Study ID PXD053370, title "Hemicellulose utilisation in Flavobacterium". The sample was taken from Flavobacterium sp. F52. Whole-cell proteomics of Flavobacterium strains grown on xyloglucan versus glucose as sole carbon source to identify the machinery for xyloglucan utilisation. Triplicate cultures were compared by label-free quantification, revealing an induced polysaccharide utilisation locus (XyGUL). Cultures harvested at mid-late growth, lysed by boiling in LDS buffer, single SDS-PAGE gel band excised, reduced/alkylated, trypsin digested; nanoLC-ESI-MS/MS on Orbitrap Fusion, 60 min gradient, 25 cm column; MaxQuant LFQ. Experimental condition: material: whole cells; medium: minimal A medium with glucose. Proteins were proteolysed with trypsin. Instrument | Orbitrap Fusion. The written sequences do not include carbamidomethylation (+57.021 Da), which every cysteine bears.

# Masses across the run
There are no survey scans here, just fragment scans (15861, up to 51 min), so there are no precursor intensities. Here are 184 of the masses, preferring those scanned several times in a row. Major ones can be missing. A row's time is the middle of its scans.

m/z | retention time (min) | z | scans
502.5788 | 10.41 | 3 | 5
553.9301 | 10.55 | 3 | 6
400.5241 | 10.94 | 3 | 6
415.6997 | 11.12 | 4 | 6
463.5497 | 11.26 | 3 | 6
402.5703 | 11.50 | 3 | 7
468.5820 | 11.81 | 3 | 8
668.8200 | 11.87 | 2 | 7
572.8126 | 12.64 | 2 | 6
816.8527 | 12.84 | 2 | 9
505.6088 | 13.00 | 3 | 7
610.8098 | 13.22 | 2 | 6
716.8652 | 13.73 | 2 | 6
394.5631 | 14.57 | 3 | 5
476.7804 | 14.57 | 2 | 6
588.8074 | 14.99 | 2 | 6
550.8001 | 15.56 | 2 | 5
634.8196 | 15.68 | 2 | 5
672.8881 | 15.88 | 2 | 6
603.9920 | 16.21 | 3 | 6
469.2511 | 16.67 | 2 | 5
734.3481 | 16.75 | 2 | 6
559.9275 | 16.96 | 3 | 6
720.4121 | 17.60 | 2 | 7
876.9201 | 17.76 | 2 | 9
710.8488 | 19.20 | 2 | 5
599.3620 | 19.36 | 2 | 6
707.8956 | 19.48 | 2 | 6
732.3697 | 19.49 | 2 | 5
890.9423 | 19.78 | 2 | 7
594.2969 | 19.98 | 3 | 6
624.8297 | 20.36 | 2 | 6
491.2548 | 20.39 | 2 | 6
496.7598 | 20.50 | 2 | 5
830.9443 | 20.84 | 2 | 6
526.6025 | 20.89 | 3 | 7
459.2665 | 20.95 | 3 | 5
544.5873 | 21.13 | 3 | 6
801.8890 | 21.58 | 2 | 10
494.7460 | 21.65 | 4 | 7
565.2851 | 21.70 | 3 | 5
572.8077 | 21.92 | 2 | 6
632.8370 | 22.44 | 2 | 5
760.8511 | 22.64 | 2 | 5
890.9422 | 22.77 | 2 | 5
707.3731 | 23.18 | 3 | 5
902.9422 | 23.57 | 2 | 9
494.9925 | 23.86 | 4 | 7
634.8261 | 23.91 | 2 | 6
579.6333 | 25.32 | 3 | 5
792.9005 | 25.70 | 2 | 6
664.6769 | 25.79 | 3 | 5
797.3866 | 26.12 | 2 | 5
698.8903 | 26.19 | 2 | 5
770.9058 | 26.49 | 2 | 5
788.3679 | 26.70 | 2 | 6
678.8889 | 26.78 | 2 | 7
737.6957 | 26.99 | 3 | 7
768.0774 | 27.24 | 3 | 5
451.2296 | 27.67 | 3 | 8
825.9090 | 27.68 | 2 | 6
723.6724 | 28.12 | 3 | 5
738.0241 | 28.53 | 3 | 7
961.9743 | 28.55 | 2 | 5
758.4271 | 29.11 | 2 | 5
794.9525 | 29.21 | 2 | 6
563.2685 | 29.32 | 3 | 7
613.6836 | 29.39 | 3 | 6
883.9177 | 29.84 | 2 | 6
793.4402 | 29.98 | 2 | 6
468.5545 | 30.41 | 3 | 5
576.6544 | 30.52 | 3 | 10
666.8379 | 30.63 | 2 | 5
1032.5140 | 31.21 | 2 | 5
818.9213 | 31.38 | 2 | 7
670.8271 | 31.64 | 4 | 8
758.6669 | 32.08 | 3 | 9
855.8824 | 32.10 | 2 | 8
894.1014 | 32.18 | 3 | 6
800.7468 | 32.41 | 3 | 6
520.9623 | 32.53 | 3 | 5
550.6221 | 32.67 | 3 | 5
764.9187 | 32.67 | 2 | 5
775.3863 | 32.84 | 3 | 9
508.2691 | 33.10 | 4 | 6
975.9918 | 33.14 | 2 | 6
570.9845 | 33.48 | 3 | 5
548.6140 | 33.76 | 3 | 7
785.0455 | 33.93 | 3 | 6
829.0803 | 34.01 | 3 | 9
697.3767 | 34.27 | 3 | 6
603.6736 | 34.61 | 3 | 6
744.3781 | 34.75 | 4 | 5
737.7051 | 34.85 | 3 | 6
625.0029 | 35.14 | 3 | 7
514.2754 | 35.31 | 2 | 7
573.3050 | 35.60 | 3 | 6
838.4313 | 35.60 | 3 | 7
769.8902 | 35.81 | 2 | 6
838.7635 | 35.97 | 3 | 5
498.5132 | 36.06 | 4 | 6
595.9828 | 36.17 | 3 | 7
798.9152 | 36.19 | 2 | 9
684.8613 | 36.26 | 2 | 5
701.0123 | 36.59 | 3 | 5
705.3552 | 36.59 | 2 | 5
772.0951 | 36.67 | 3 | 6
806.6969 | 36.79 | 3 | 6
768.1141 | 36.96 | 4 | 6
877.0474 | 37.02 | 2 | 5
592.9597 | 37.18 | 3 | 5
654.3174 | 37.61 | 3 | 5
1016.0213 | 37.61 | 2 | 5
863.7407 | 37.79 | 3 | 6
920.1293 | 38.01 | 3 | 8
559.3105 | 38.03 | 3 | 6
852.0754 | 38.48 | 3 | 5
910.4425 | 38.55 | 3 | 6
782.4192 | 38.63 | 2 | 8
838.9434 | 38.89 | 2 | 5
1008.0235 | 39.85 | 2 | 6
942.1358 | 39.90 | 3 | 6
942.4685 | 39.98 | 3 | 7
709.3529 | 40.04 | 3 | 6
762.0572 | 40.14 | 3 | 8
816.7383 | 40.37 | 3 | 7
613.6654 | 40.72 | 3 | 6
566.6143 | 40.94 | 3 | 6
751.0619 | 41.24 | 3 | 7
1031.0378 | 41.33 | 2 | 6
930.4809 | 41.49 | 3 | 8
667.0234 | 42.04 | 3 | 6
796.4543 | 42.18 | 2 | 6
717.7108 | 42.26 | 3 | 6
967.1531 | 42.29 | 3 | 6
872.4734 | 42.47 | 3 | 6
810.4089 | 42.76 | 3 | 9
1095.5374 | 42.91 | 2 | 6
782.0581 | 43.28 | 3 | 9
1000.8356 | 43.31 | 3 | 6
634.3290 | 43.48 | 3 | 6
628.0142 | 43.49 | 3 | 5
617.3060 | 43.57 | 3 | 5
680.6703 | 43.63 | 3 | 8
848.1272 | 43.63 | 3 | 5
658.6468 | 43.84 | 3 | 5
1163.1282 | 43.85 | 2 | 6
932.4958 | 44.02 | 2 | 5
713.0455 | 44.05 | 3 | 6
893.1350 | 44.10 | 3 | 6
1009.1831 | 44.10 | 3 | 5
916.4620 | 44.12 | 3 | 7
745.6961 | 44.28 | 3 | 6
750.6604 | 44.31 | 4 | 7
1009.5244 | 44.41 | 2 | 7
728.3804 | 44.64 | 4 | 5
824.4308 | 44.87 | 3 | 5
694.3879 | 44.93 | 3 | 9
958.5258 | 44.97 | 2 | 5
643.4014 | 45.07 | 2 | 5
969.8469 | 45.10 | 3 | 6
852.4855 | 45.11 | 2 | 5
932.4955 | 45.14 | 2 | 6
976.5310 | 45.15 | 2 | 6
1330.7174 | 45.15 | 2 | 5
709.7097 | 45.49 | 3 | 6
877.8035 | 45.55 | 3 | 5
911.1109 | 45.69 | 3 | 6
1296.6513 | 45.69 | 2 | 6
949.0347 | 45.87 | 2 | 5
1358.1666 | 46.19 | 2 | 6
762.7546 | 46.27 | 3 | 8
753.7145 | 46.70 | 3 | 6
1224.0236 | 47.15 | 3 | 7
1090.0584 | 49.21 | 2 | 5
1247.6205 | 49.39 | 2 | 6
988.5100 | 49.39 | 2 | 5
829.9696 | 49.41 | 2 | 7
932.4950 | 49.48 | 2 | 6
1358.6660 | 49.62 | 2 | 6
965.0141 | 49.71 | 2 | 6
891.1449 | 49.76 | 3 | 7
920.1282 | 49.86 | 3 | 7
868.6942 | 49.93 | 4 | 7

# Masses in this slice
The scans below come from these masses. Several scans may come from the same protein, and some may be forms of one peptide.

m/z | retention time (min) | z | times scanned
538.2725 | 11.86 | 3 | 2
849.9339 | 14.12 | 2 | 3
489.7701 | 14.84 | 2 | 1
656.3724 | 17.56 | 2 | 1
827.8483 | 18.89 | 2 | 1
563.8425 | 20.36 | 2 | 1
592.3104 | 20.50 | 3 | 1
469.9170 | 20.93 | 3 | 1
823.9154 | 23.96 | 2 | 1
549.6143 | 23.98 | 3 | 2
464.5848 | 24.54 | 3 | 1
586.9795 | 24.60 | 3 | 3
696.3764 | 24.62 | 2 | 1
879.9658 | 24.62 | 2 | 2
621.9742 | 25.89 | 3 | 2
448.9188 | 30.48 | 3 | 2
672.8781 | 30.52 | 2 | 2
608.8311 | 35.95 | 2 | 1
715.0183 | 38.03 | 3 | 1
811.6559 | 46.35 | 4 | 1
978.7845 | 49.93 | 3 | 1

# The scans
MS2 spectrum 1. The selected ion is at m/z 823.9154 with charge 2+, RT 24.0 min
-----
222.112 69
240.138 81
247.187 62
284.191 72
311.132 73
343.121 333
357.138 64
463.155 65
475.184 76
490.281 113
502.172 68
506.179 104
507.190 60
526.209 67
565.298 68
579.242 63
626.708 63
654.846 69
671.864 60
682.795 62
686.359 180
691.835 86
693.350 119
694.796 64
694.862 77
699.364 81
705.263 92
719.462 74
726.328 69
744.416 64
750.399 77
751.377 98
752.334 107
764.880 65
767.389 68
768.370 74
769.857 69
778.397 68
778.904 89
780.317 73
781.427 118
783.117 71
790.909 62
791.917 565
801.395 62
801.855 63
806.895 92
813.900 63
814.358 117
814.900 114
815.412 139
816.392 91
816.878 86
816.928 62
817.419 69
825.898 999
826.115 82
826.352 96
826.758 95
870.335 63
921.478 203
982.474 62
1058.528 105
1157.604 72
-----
What each peak is: 751.377 is y6 | 921.478 is y8 | 1058.528 is y9 | 1157.604 is y10 | 686.359 is y12^2 | 750.399 is y13^2 | 791.917 is parent-64^2 | 814.900 is parent-18^2 | 815.412 is parent-17^2
Interpretation: M[Oxidation]KVDVHAVNFTVDR
Chance of being right: 90%
From: Sigma 54 modulation protein/ribosomal protein S30EA (yvyD, A0A1G5KGU1, Flavobacterium anhuiense)

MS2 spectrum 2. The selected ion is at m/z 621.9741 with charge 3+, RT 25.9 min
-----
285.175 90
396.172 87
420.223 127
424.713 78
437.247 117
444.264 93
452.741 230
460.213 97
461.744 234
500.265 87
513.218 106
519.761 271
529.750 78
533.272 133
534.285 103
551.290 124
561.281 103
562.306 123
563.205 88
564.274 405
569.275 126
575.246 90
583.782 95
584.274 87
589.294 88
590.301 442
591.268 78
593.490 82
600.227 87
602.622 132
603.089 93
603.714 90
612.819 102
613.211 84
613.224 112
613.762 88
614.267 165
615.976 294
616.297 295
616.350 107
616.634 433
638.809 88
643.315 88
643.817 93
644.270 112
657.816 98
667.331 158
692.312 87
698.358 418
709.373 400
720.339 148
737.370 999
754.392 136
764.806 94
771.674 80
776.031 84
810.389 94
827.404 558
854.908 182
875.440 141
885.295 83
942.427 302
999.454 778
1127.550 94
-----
What each peak is: 437.247 is y3 | 551.290 is y4 | 698.358 is y5 | 827.404 is y6 | 942.427 is y7 | 999.454 is y8 | 1127.550 is y9 | 564.274 is y9^2 | 533.272 is b4 | 590.301 is b5 | 737.370 is b6 | 461.744 is b8^2 | 583.782 is b10^2 | 420.223 is y3-17 | 657.816 is y11-17^2 | 720.339 is b6-17 | 452.741 is b8-18^2 | 562.306 is a5 | 709.373 is a6 | 615.976 is parent-18^3 | 616.297 is parent-17^3 | 616.634 is parent-17^3 M+1
Interpretation: RFTQGFKGDEFNVYR
Chance of being right: 99%
From: Anthranilate synthase component 1 (trpE, A0AAC9D3G3, Flavobacterium anhuiense)

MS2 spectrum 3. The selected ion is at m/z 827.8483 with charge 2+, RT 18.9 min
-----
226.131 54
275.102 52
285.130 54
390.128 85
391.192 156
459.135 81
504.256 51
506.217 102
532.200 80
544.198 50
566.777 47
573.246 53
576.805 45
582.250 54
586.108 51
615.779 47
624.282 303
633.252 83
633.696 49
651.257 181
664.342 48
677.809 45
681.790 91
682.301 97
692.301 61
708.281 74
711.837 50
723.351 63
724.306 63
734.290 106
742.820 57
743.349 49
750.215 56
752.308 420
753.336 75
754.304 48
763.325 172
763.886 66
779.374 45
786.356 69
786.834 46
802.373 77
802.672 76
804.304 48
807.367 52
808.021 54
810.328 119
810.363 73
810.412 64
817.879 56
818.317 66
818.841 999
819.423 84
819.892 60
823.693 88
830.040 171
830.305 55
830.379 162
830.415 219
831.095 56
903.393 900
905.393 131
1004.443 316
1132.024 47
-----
What each peak is: 391.192 is y3 | 506.217 is y4 | 692.301 is y5 | 903.393 is y7 | 1004.443 is y8 | 566.777 is y9^2 | 624.282 is y10^2 | 681.790 is y11^2 | 763.325 is y12^2 | 651.257 is b5 | 752.308 is b6 | 615.779 is y10-17^2 | 275.102 is b2-18 | 390.128 is b3-18 | 633.252 is b5-18 | 734.290 is b6-18 | 818.841 is parent-18^2
Interpretation: EYDDKTPNWDSER
Chance of being right: 99%

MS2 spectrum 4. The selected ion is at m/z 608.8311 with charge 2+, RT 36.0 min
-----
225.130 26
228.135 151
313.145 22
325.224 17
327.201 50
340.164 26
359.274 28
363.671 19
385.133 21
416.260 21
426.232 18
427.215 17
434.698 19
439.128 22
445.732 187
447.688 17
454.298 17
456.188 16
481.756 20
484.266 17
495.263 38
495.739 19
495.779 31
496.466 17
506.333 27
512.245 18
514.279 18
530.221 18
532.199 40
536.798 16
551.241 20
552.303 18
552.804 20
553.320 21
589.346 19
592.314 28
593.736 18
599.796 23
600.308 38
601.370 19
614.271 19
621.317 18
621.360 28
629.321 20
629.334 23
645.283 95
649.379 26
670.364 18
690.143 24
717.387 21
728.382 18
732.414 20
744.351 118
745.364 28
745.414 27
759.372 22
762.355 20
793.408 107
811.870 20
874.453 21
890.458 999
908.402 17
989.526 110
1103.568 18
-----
What each peak is: 506.333 is y4 | 621.360 is y5 | 793.408 is y7 | 890.458 is y8 | 445.732 is y8^2 | 989.526 is y9 | 495.263 is y9^2 | 1103.568 is y10 | 228.135 is b2 | 327.201 is b3 | 600.308 is parent-17^2 | 385.133 is internal PGDD | 532.199 is internal PGDDF | 645.283 is internal PGDDFL
Interpretation: INVPGDDFLVK
Chance of being right: 99%
From: Sigma 54 modulation protein/ribosomal protein S30EA (yvyD, A0A1G5KGU1, Flavobacterium anhuiense)

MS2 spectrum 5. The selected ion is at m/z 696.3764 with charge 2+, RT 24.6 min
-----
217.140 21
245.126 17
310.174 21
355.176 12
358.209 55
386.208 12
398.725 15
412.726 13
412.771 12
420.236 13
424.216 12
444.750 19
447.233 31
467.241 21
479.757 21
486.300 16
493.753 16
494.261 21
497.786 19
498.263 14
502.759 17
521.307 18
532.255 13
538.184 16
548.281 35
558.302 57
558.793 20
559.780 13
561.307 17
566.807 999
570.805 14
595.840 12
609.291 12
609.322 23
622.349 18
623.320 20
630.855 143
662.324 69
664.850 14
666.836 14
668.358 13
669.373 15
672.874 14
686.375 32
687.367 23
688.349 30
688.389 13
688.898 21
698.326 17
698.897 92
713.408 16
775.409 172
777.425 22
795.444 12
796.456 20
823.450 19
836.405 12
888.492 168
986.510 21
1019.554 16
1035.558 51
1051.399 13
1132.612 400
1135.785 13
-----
What each peak is: 310.174 is y2 | 447.233 is y3 | 548.281 is y4 | 662.324 is y5 | 775.409 is y6 | 888.492 is y7 | 444.750 is y7^2 | 1035.558 is y8 | 1132.612 is y9 | 566.807 is y9^2 | 630.855 is y10^2 | 623.320 is b10^2 | 558.302 is y9-17^2 | 622.349 is y10-17^2 | 713.408 is b6-17 | 687.367 is parent-18^2 | 245.126 is internal PF | 358.209 is internal PFI
Interpretation: MKPFILNTHYK
Chance of being right: 99%
From: Anthranilate synthase component 1 (trpE, A0AAC9D3G3, Flavobacterium anhuiense)

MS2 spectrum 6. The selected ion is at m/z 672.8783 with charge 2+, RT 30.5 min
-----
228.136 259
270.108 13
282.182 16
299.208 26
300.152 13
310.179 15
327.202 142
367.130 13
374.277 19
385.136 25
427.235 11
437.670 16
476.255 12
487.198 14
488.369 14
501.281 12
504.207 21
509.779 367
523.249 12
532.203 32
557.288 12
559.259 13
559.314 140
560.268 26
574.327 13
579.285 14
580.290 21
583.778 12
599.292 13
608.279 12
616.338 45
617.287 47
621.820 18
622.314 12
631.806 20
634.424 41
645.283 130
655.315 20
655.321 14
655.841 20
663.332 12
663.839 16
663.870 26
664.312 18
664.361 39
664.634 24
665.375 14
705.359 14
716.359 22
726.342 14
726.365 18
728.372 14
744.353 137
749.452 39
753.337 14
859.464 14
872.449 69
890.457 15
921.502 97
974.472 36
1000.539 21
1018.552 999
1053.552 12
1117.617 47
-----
Against scan 4, the neutral mass is about 128.09 Da heavier. Shared peaks include scan 4's b2 and b3. Moved by the same mass, divided by the ion's charge: scan 4's y4 to 634.424 (y5 here), y5 to 749.452 (y6 here), y7 to 921.502 (y8 here), y8 to 1018.552 (y9 here), y8^2 to 509.779 (y9^2 here).
What each peak is: 374.277 is y3 | 634.424 is y5 | 749.452 is y6 | 921.502 is y8 | 1018.552 is y9 | 509.779 is y9^2 | 1117.617 is y10 | 559.314 is y10^2 | 616.338 is y11^2 | 228.136 is b2 | 327.202 is b3 | 1000.539 is y9-18 | 310.179 is b3-17 | 579.285 is b6-17 | 299.208 is a3 | 663.870 is parent-18^2 | 664.361 is parent-17^2 | 270.108 is internal PGD | 385.136 is internal PGDD | 532.203 is internal PGDDF | 645.283 is internal PGDDFL
Interpretation: INVPGDDFLVKK
Chance of being right: 99%
From: Sigma 54 modulation protein/ribosomal protein S30EA (yvyD, A0A1G5KGU1, Flavobacterium anhuiense)

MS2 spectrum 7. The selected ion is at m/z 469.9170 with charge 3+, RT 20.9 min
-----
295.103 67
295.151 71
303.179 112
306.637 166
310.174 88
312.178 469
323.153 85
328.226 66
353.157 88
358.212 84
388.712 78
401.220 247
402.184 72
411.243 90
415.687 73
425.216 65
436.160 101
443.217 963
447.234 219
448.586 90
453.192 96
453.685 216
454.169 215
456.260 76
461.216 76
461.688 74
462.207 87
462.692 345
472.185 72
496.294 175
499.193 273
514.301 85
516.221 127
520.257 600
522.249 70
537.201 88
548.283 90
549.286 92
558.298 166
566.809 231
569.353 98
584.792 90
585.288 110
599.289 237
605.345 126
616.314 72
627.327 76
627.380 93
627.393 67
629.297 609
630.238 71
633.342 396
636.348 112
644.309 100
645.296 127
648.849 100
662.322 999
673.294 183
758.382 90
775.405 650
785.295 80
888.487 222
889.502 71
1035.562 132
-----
Relative to scan 5, this peptide measures about 15.99 Da heavier. The peaks in common include scan 5's y2, y3, y4, y5, y6, y7, y8 and y9^2.
What each peak is: 310.174 is y2 | 447.234 is y3 | 548.283 is y4 | 662.322 is y5 | 775.405 is y6 | 888.487 is y7 | 1035.562 is y8 | 566.809 is y9^2 | 520.257 is b4 | 633.342 is b5 | 644.309 is y5-18 | 645.296 is y5-17 | 323.153 is y5-17^2 | 758.382 is y6-17 | 558.298 is y9-17^2 | 456.260 is b4-64 | 616.314 is b5-17 | 605.345 is a5 | 448.586 is parent-64^3 | 353.157 is internal NTH | 358.212 is internal PFI | 516.221 is internal NTHY
Interpretation: M[Oxidation]KPFILNTHYK
Chance of being right: 99%
From: Anthranilate synthase component 1 (trpE, A0AAC9D3G3, Flavobacterium anhuiense)

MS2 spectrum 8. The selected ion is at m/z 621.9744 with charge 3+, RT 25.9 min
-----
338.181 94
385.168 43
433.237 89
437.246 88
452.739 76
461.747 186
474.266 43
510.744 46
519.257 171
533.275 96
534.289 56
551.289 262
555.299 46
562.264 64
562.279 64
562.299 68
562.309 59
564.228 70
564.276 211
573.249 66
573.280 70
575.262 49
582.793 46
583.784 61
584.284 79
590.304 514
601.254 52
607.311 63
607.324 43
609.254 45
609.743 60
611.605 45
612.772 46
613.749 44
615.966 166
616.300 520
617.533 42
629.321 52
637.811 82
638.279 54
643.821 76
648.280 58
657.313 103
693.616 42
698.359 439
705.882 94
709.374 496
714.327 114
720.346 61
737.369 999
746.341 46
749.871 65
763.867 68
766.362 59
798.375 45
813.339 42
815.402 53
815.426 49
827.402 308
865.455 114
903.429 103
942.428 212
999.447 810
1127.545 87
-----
The same precursor as scan 2 and at about the same time. The peaks in common include that scan's y3, y4, y5, y6, y7, y8, y9 and y9^2.
What each peak is: 338.181 is y2 | 437.246 is y3 | 551.289 is y4 | 698.359 is y5 | 827.402 is y6 | 942.428 is y7 | 999.447 is y8 | 1127.545 is y9 | 564.276 is y9^2 | 637.811 is y10^2 | 533.275 is b4 | 590.304 is b5 | 737.369 is b6 | 865.455 is b7 | 433.237 is b7^2 | 461.747 is b8^2 | 519.257 is b9^2 | 583.784 is b10^2 | 657.313 is b11^2 | 714.327 is b12^2 | 763.867 is b13^2 | 573.280 is b5-17 | 720.346 is b6-17 | 452.739 is b8-18^2 | 510.744 is b9-17^2 | 575.262 is b10-17^2 | 562.309 is a5 | 709.374 is a6 | 615.966 is parent-18^3 | 616.300 is parent-17^3 | 584.284 is b10^2 M+1
Interpretation: RFTQGFKGDEFNVYR
Chance of being right: 99%
From: Anthranilate synthase component 1 (trpE, A0AAC9D3G3, Flavobacterium anhuiense)

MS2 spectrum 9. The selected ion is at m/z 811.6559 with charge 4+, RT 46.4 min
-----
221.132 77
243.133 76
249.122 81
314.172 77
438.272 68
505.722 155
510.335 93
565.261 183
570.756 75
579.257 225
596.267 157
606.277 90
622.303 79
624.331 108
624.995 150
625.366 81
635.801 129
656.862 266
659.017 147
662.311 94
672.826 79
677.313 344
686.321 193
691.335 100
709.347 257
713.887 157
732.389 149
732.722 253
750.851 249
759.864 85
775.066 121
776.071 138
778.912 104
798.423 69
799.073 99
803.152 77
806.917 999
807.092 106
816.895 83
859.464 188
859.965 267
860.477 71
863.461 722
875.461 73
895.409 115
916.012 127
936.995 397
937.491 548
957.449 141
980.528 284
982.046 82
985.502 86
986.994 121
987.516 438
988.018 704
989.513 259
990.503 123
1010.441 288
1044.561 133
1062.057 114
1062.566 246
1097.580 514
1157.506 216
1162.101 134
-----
What each peak is: 510.335 is y4 | 625.366 is y5 | 875.461 is y7 | 989.513 is y8 | 656.862 is y11^2 | 713.887 is y12^2 | 806.917 is y14^2 | 863.461 is y15^2 | 936.995 is y16^2 | 624.995 is y16^3 | 987.516 is y17^2 | 596.267 is b5 | 709.347 is b6 | 895.409 is b8 | 1010.441 is b9 | 505.722 is b9^2 | 1157.506 is b10 | 579.257 is b10^2 | 635.801 is b11^2 | 686.321 is b12^2 | 759.864 is b13^2 | 691.335 is b6-18 | 677.313 is b12-18^2 | 750.851 is b13-18^2 | 957.449 is b17-18^2 | 249.122 is internal TF | 438.272 is internal NPLL | 937.491 is y16^2 M+1 | 988.018 is y17^2 M+1
Interpretation: EHTDIIGEDFLTFLGENPLLNSYDIHLK
Chance of being right: 99%
From: Cell division protein FtsX (SAMN02927916_4284, A0ABY0M2X7, Flavobacterium anhuiense)

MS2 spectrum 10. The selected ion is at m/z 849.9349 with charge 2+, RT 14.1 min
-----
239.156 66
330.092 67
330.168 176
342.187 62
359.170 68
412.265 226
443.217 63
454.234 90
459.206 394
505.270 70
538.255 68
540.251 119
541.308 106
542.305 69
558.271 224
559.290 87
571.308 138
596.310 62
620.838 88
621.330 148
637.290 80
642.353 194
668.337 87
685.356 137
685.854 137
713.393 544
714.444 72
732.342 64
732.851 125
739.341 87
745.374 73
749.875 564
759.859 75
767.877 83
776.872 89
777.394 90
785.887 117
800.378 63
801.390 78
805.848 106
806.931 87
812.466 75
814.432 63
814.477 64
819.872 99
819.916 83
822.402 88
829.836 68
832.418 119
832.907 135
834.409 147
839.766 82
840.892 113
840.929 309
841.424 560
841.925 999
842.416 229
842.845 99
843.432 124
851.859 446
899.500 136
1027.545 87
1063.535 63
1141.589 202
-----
What each peak is: 412.265 is y3 | 541.308 is y4 | 642.353 is y5 | 713.393 is y6 | 812.466 is y7 | 899.500 is y8 | 1027.545 is y9 | 1141.589 is y10 | 571.308 is y10^2 | 620.838 is y11^2 | 685.356 is y12^2 | 749.875 is y13^2 | 330.168 is b3 | 459.206 is b4 | 558.271 is b5 | 800.378 is b7 | 776.872 is b14^2 | 505.270 is y9-18^2 | 767.877 is b14-18^2 | 840.929 is parent-18^2 | 841.424 is parent-17^2 | 685.854 is y12^2 M+1 | 841.925 is parent-17^2 M+1
Interpretation: SLEEVNQSVATEHKK
Chance of being right: 99%

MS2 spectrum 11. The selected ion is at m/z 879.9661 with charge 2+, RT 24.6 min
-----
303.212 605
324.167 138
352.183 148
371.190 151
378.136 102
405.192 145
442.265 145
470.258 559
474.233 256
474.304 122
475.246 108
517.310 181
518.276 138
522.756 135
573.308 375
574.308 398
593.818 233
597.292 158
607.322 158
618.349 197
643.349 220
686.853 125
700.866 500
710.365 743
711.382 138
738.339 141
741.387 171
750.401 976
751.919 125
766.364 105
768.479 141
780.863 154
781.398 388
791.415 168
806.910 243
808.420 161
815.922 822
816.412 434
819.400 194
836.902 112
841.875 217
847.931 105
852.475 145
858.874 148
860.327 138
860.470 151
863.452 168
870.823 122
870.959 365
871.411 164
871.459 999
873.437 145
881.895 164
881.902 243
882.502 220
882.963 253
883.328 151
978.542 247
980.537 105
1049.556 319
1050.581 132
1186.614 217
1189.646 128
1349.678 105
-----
What each peak is: 303.212 is y2 | 517.310 is y4 | 618.349 is y5 | 978.542 is y8 | 1049.556 is y9 | 1186.614 is y10 | 593.818 is y10^2 | 643.349 is y11^2 | 700.866 is y12^2 | 750.401 is y13^2 | 474.233 is b4 | 573.308 is b5 | 710.365 is b6 | 781.398 is b7 | 806.910 is b14^2 | 741.387 is y13-18^2 | 863.452 is b8-17 | 870.959 is parent-18^2 | 871.459 is parent-17^2 | 442.265 is internal KVDV
Interpretation: MKVDVHAVNFTVDRK
Chance of being right: 99%
From: Sigma 54 modulation protein/ribosomal protein S30EA (yvyD, A0A1G5KGU1, Flavobacterium anhuiense)

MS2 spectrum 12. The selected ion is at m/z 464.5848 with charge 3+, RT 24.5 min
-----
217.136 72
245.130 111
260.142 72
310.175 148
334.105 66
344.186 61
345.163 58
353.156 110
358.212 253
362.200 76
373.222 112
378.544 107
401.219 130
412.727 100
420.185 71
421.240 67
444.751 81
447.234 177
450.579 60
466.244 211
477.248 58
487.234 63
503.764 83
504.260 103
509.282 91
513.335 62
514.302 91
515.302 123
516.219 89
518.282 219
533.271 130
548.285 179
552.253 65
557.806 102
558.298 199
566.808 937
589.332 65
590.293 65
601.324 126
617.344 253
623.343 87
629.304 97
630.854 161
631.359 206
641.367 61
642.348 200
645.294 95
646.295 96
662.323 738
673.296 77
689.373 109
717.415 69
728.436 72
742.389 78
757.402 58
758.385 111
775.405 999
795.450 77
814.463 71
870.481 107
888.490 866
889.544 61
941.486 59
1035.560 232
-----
Same neutral mass as scan 5, in a different charge state and at about the same time. The peaks in common include scan 5's y4, y5, y6, y7, y7^2, y8, y9^2 and y10^2.
What each peak is: 310.175 is y2 | 447.234 is y3 | 548.285 is y4 | 662.323 is y5 | 775.405 is y6 | 888.490 is y7 | 444.751 is y7^2 | 1035.560 is y8 | 518.282 is y8^2 | 566.808 is y9^2 | 630.854 is y10^2 | 260.142 is b2 | 504.260 is b4 | 617.344 is b5 | 645.294 is y5-17 | 757.402 is y6-18 | 758.385 is y6-17 | 870.481 is y7-18 | 509.282 is y8-18^2 | 557.806 is y9-18^2 | 558.298 is y9-17^2 | 487.234 is b4-17 | 245.130 is internal PF | 353.156 is internal NTH | 358.212 is internal PFI | 373.222 is internal KPF | 516.219 is internal NTHY | 631.359 is y10^2 M+1
Interpretation: MKPFILNTHYK
Chance of being right: 99%
From: Anthranilate synthase component 1 (trpE, A0AAC9D3G3, Flavobacterium anhuiense)

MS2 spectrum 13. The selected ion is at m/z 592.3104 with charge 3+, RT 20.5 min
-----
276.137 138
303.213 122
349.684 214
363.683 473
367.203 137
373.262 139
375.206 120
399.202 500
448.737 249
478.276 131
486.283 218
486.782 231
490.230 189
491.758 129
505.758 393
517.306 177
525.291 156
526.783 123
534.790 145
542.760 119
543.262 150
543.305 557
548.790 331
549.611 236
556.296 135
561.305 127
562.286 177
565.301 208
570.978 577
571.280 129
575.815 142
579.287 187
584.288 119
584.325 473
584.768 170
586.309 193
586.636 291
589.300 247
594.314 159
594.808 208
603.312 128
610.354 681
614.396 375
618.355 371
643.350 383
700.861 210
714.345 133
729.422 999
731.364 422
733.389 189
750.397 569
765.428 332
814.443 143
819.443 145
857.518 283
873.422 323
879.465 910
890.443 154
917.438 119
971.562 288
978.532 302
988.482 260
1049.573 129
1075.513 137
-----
Relative to scan 11, this peptide measures about 15.99 Da heavier. Shared peaks include scan 11's y2, y4, y5, y8, y9, y11^2, y12^2 and y13^2. Shifted by that mass: scan 11's b4 to 490.230, b5 to 589.300.
What each peak is: 303.213 is y2 | 517.306 is y4 | 618.355 is y5 | 765.428 is y6 | 879.465 is y7 | 978.532 is y8 | 1049.573 is y9 | 525.291 is y9^2 | 643.350 is y11^2 | 700.861 is y12^2 | 750.397 is y13^2 | 814.443 is y14^2 | 276.137 is b2 | 375.206 is b3 | 490.230 is b4 | 589.300 is b5 | 363.683 is b6^2 | 399.202 is b7^2 | 448.737 is b8^2 | 505.758 is b9^2 | 579.287 is b10^2 | 571.280 is b5-18 | 561.305 is a5 | 570.978 is parent-64^3 | 586.309 is parent-18^3 | 586.636 is parent-17^3
Interpretation: M[Oxidation]KVDVHAVNFTVDRK
Chance of being right: 99%
From: Sigma 54 modulation protein/ribosomal protein S30EA (yvyD, A0A1G5KGU1, Flavobacterium anhuiense)

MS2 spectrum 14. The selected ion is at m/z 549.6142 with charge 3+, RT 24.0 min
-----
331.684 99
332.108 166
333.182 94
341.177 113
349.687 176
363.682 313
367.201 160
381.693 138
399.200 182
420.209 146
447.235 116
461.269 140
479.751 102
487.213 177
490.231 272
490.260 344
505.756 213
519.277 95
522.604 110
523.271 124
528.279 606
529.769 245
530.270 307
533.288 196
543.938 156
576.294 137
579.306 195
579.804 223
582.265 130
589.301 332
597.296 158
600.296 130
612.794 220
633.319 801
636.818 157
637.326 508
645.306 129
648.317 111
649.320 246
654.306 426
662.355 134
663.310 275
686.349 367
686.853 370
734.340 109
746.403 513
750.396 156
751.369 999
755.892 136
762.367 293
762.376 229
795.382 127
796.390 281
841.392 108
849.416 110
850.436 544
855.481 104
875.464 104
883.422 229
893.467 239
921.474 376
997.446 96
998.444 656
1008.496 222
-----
Same neutral mass as scan 1, in a different charge state and at about the same time. The peaks in common include that scan's y6, y8, y12^2 and y13^2.
What each peak is: 490.260 is y4 | 637.326 is y5 | 751.369 is y6 | 850.436 is y7 | 921.474 is y8 | 529.769 is y9^2 | 579.306 is y10^2 | 636.818 is y11^2 | 686.349 is y12^2 | 750.396 is y13^2 | 490.231 is b4 | 589.301 is b5 | 363.682 is b6^2 | 399.200 is b7^2 | 505.756 is b9^2 | 734.340 is y6-17 | 662.355 is b6-64 | 528.279 is parent-64^3 | 543.938 is parent-17^3 | 530.270 is y9^2 M+1 | 579.804 is y10^2 M+1 | 686.853 is y12^2 M+1
Interpretation: M[Oxidation]KVDVHAVNFTVDR
Chance of being right: 99%
From: Sigma 54 modulation protein/ribosomal protein S30EA (yvyD, A0A1G5KGU1, Flavobacterium anhuiense)

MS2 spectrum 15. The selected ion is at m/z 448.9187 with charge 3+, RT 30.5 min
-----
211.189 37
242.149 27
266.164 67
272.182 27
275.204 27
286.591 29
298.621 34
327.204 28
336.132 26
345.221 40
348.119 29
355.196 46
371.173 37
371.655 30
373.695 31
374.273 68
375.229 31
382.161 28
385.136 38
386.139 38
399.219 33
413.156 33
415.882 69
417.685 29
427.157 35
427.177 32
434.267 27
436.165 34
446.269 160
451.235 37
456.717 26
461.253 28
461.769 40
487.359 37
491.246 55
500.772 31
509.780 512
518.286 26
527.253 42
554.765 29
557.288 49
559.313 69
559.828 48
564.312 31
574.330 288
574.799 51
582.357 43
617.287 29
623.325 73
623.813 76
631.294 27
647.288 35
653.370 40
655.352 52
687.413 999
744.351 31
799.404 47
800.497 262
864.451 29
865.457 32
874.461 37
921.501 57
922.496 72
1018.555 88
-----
The same neutral mass as scan 6, in a different charge state and at about the same time. Recurring here: scan 6's b3, y3, y8, y9, y9^2 and y10^2.
What each peak is: 275.204 is y2 | 374.273 is y3 | 487.359 is y4 | 375.229 is y6^2 | 921.501 is y8 | 461.253 is y8^2 | 1018.555 is y9 | 509.780 is y9^2 | 559.313 is y10^2 | 327.204 is b3 | 500.772 is y9-18^2 | 385.136 is internal PGDD
Interpretation: INVPGDDFLVKK
Chance of being right: 99%
From: Sigma 54 modulation protein/ribosomal protein S30EA (yvyD, A0A1G5KGU1, Flavobacterium anhuiense)

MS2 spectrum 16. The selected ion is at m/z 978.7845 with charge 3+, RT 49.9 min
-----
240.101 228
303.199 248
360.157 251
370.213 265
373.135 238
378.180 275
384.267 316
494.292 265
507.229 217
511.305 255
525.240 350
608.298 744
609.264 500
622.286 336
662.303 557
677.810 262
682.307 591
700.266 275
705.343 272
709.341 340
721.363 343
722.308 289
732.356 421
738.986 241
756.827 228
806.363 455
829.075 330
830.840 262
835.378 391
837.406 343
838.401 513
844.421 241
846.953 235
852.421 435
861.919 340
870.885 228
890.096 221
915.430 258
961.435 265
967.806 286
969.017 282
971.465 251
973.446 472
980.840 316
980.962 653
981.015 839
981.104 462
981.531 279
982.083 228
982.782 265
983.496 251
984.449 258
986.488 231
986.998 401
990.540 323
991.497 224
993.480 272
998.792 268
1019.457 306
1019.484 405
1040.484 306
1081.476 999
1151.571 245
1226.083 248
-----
What each peak is: 608.298 is y5 | 709.341 is y6 | 837.406 is y7 | 1081.476 is y9 | 662.303 is y11^2 | 705.343 is b6 | 1019.457 is b9
Interpretation: IAYEDLEQGQSFMVEIDEQTGFQEK
Chance of being right: 90%

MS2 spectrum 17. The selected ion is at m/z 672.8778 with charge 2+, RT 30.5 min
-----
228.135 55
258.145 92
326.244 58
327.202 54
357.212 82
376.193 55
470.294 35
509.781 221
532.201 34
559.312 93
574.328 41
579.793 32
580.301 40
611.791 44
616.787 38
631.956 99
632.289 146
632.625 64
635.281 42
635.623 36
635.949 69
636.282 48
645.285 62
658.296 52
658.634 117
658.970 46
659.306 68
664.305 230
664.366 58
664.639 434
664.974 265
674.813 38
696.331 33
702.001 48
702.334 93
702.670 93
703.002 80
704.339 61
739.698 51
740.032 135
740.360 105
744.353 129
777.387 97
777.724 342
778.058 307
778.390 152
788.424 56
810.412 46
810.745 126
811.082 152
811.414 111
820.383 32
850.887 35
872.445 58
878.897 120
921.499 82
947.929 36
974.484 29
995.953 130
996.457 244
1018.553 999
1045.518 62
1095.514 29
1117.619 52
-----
The same precursor as scan 6 and at about the same time. Shared peaks include that scan's b2, b3, y8, y9, y9^2, y10 and y10^2.
What each peak is: 921.499 is y8 | 1018.553 is y9 | 509.781 is y9^2 | 1117.619 is y10 | 559.312 is y10^2 | 228.135 is b2 | 327.202 is b3 | 664.366 is parent-17^2 | 532.201 is internal PGDDF | 645.285 is internal PGDDFL
Interpretation: INVPGDDFLVKK
Chance of being right: 90%
From: Sigma 54 modulation protein/ribosomal protein S30EA (yvyD, A0A1G5KGU1, Flavobacterium anhuiense)

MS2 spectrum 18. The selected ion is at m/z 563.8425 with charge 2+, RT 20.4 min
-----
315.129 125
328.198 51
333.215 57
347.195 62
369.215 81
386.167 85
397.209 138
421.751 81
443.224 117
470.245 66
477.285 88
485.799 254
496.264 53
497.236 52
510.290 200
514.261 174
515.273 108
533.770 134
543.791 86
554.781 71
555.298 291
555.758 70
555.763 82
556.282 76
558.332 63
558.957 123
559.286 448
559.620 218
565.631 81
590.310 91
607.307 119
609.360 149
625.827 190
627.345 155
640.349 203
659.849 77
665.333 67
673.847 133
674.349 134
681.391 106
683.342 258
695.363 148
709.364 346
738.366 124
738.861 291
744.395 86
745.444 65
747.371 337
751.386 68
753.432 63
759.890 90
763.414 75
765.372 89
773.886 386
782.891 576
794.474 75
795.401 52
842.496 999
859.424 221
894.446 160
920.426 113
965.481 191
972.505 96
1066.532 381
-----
What each peak is: 333.215 is y3 | 745.444 is y7 | 842.496 is y8 | 421.751 is y8^2 | 485.799 is y9^2 | 681.391 is b7 | 794.474 is b8 | 477.285 is y9-17^2
Interpretation: GVKPADIIVSK
Chance of being right: 99%
From: Cell shape-determining protein MreC (NU08_1056, A0A444W340, Flavobacterium anhuiense)

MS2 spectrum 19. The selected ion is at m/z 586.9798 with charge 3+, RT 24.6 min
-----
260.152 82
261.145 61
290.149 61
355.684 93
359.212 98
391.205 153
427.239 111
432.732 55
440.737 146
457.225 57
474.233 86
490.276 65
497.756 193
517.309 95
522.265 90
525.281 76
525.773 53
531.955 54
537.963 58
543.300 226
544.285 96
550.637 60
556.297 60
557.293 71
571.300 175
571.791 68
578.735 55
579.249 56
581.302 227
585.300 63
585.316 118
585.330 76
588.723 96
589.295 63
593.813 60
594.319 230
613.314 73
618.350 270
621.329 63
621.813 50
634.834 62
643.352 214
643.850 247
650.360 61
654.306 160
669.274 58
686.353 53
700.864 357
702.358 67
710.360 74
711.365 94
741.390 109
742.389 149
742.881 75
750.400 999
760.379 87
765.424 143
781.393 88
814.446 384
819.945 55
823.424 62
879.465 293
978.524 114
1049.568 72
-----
Same neutral mass as scan 11, at another charge and at about the same time. Shared peaks include that scan's y4, y5, y8, y9, y10^2, y11^2, y12^2 and y13^2.
What each peak is: 517.309 is y4 | 618.350 is y5 | 765.424 is y6 | 879.465 is y7 | 978.524 is y8 | 1049.568 is y9 | 525.281 is y9^2 | 593.813 is y10^2 | 643.352 is y11^2 | 700.864 is y12^2 | 750.400 is y13^2 | 814.446 is y14^2 | 543.300 is y14^3 | 359.212 is b3 | 474.233 is b4 | 710.360 is b6 | 355.684 is b6^2 | 781.393 is b7 | 391.205 is b7^2 | 440.737 is b8^2 | 497.756 is b9^2 | 571.300 is b10^2 | 621.813 is b11^2 | 585.300 is y10-17^2 | 634.834 is y11-17^2 | 741.390 is y13-18^2 | 613.314 is b11-17^2 | 581.302 is parent-17^3 | 643.850 is y11^2 M+1
Interpretation: MKVDVHAVNFTVDRK
Chance of being right: 99%
From: Sigma 54 modulation protein/ribosomal protein S30EA (yvyD, A0A1G5KGU1, Flavobacterium anhuiense)

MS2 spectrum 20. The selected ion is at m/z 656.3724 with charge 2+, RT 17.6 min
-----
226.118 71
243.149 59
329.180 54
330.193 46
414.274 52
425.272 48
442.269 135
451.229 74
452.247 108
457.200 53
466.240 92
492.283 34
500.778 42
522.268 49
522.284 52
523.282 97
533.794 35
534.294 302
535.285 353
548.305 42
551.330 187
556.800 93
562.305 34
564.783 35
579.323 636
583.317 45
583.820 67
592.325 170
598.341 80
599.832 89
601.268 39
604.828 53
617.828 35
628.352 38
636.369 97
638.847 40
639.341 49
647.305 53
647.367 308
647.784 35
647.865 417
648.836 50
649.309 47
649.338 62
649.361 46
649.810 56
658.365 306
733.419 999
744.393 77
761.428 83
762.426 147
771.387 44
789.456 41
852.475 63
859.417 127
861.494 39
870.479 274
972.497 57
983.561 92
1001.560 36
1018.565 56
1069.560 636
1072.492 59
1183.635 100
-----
What each peak is: 452.247 is y4 | 523.282 is y5 | 636.369 is y6 | 733.419 is y7 | 870.479 is y8 | 983.561 is y9 | 492.283 is y9^2 | 556.800 is y10^2 | 1183.635 is y11 | 592.325 is y11^2 | 329.180 is b3 | 442.269 is b4 | 579.323 is b5 | 789.456 is b7 | 1018.565 is b10 | 583.317 is b11^2 | 852.475 is y8-18 | 658.365 is b6-18 | 500.778 is b10-18^2 | 551.330 is a5 | 647.367 is parent-18^2 | 647.865 is parent-17^2 | 451.229 is internal AEIH
Interpretation: KAEIHPIAGTFK
Chance of being right: 99%
From: Anthranilate synthase component 1 (trpE, A0AAC9D3G3, Flavobacterium anhuiense)

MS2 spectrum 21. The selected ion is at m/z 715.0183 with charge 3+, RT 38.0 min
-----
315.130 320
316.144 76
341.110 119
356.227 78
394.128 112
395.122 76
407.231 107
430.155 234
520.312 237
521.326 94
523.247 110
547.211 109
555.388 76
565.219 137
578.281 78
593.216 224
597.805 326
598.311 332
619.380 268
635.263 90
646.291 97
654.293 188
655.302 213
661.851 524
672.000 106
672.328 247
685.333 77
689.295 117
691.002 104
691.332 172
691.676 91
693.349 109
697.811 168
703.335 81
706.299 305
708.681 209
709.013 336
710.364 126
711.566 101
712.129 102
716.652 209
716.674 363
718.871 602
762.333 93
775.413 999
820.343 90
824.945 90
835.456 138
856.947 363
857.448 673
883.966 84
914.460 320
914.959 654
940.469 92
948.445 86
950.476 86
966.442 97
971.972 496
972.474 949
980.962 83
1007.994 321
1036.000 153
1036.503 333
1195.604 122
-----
What each peak is: nothing assigned
Interpretation: none found
Some peaks fit a peptide that may have been co-isolated: AGADDYLNKPFDSEVLLM[Oxidation]K (3+), giving 315.130 is b4 | 407.231 is y3 | 430.155 is b5 | 593.216 is b6 | 619.380 is y5 | 706.299 is b7 | 820.343 is b8 | 835.456 is y7 | 948.445 is b9

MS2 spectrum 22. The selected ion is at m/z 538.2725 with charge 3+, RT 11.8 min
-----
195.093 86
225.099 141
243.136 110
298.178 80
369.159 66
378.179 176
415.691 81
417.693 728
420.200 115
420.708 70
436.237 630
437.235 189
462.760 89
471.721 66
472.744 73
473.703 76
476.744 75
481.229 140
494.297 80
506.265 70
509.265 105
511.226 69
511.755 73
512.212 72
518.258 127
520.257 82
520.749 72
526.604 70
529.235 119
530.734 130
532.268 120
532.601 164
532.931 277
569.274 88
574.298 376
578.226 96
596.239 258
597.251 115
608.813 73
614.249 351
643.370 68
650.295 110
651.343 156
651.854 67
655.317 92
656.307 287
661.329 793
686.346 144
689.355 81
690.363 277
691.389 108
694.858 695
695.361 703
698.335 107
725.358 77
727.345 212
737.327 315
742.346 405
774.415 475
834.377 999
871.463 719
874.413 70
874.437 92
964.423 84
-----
What each peak is: 378.179 is y3 | 574.298 is y5 | 661.329 is y6 | 774.415 is y7 | 871.463 is y8 | 436.237 is y8^2 | 651.343 is y13^2 | 694.858 is y14^2 | 225.099 is b2 | 614.249 is b7 | 742.346 is b8 | 420.200 is b9^2 | 476.744 is b10^2 | 520.257 is b11^2 | 698.335 is b14^2 | 686.346 is y14-17^2 | 596.239 is b7-18 | 532.268 is parent-18^3 | 532.601 is parent-17^3 | 494.297 is internal PLSPV | 532.931 is parent-17^3 M+1 | 695.361 is y14^2 M+1
Interpretation: SHSSGTGKPLSPVCAK
Chance of being right: 99%
Likely co-fragmented peptide: DSFASEHGAR (2+), giving 569.274 is y5 | 656.307 is y6 | 727.345 is y7 | 874.413 is y8

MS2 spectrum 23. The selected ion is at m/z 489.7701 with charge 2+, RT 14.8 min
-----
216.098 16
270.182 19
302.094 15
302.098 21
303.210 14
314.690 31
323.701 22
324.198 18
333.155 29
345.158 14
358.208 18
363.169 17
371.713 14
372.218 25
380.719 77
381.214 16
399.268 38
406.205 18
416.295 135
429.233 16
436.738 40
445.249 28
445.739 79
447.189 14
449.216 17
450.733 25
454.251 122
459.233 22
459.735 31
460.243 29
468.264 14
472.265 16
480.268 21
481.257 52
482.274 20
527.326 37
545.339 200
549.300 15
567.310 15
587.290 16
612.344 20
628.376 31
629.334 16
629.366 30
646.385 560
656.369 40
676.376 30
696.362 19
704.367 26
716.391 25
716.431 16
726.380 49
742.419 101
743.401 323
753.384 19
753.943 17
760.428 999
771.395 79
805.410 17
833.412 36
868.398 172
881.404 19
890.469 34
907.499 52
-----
What each peak is: 303.210 is y2 | 416.295 is y3 | 545.339 is y4 | 646.385 is y5 | 323.701 is y5^2 | 760.428 is y6 | 380.719 is y6^2 | 907.499 is y7 | 454.251 is y7^2 | 333.155 is b3 | 399.268 is y3-17 | 527.326 is y4-18 | 628.376 is y5-18 | 629.366 is y5-17 | 314.690 is y5-18^2 | 742.419 is y6-18 | 743.401 is y6-17 | 371.713 is y6-18^2 | 890.469 is y7-17 | 445.249 is y7-18^2 | 445.739 is y7-17^2 | 481.257 is parent-17^2 | 216.098 is internal NT
Interpretation: AFNTELKR
Chance of being right: 99%
From: Cell division protein FtsX (SAMN02927916_4284, A0ABY0M2X7, Flavobacterium anhuiense)

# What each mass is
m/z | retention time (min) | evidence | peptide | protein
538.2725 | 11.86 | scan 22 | SHSSGTGKPLSPVCAK | -
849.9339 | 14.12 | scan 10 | SLEEVNQSVATEHKK | -
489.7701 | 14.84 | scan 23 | AFNTELKR | Cell division protein FtsX (A0ABY0M2X7)
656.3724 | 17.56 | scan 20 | KAEIHPIAGTFK | trpE
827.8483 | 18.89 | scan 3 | EYDDKTPNWDSER | -
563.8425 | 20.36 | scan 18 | GVKPADIIVSK | Cell shape-determining protein MreC (A0A444W340)
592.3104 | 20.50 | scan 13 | M[Oxidation]KVDVHAVNFTVDRK | yvyD
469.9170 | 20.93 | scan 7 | M[Oxidation]KPFILNTHYK | trpE
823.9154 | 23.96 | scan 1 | M[Oxidation]KVDVHAVNFTVDR | yvyD
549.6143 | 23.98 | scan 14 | M[Oxidation]KVDVHAVNFTVDR | yvyD
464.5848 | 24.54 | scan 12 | MKPFILNTHYK | trpE
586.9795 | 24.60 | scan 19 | MKVDVHAVNFTVDRK | yvyD
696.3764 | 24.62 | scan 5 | MKPFILNTHYK | trpE
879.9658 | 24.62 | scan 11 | MKVDVHAVNFTVDRK | yvyD
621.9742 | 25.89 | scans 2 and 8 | RFTQGFKGDEFNVYR | trpE
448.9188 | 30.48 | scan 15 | INVPGDDFLVKK | yvyD
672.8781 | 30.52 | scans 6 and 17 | INVPGDDFLVKK | yvyD
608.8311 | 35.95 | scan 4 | INVPGDDFLVK | yvyD
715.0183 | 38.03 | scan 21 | not assigned | -
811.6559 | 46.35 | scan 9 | EHTDIIGEDFLTFLGENPLLNSYDIHLK | Cell division protein FtsX (A0ABY0M2X7)
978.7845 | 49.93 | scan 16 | IAYEDLEQGQSFMVEIDEQTGFQEK | -

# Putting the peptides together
- Scans 1, 4, 6, 11, 13, 14, 15, 17 and 19: 4 peptides of Sigma 54 modulation protein/ribosomal protein S30EA (yvyD, A0A1G5KGU1, Flavobacterium anhuiense). These scans cover residues 1-15 and 58-69 of its 100 residues.
- Scans 2, 5, 7, 8, 12 and 20: 3 peptides of Anthranilate synthase component 1 (trpE, A0AAC9D3G3, Flavobacterium anhuiense). These scans cover residues 1-11, 228-242 and 278-289 of its 466 residues.
- Scans 9 and 23: 2 peptides of Cell division protein FtsX (SAMN02927916_4284, A0ABY0M2X7, Flavobacterium anhuiense). These scans cover residues 69-76 and 94-121 of its 291 residues.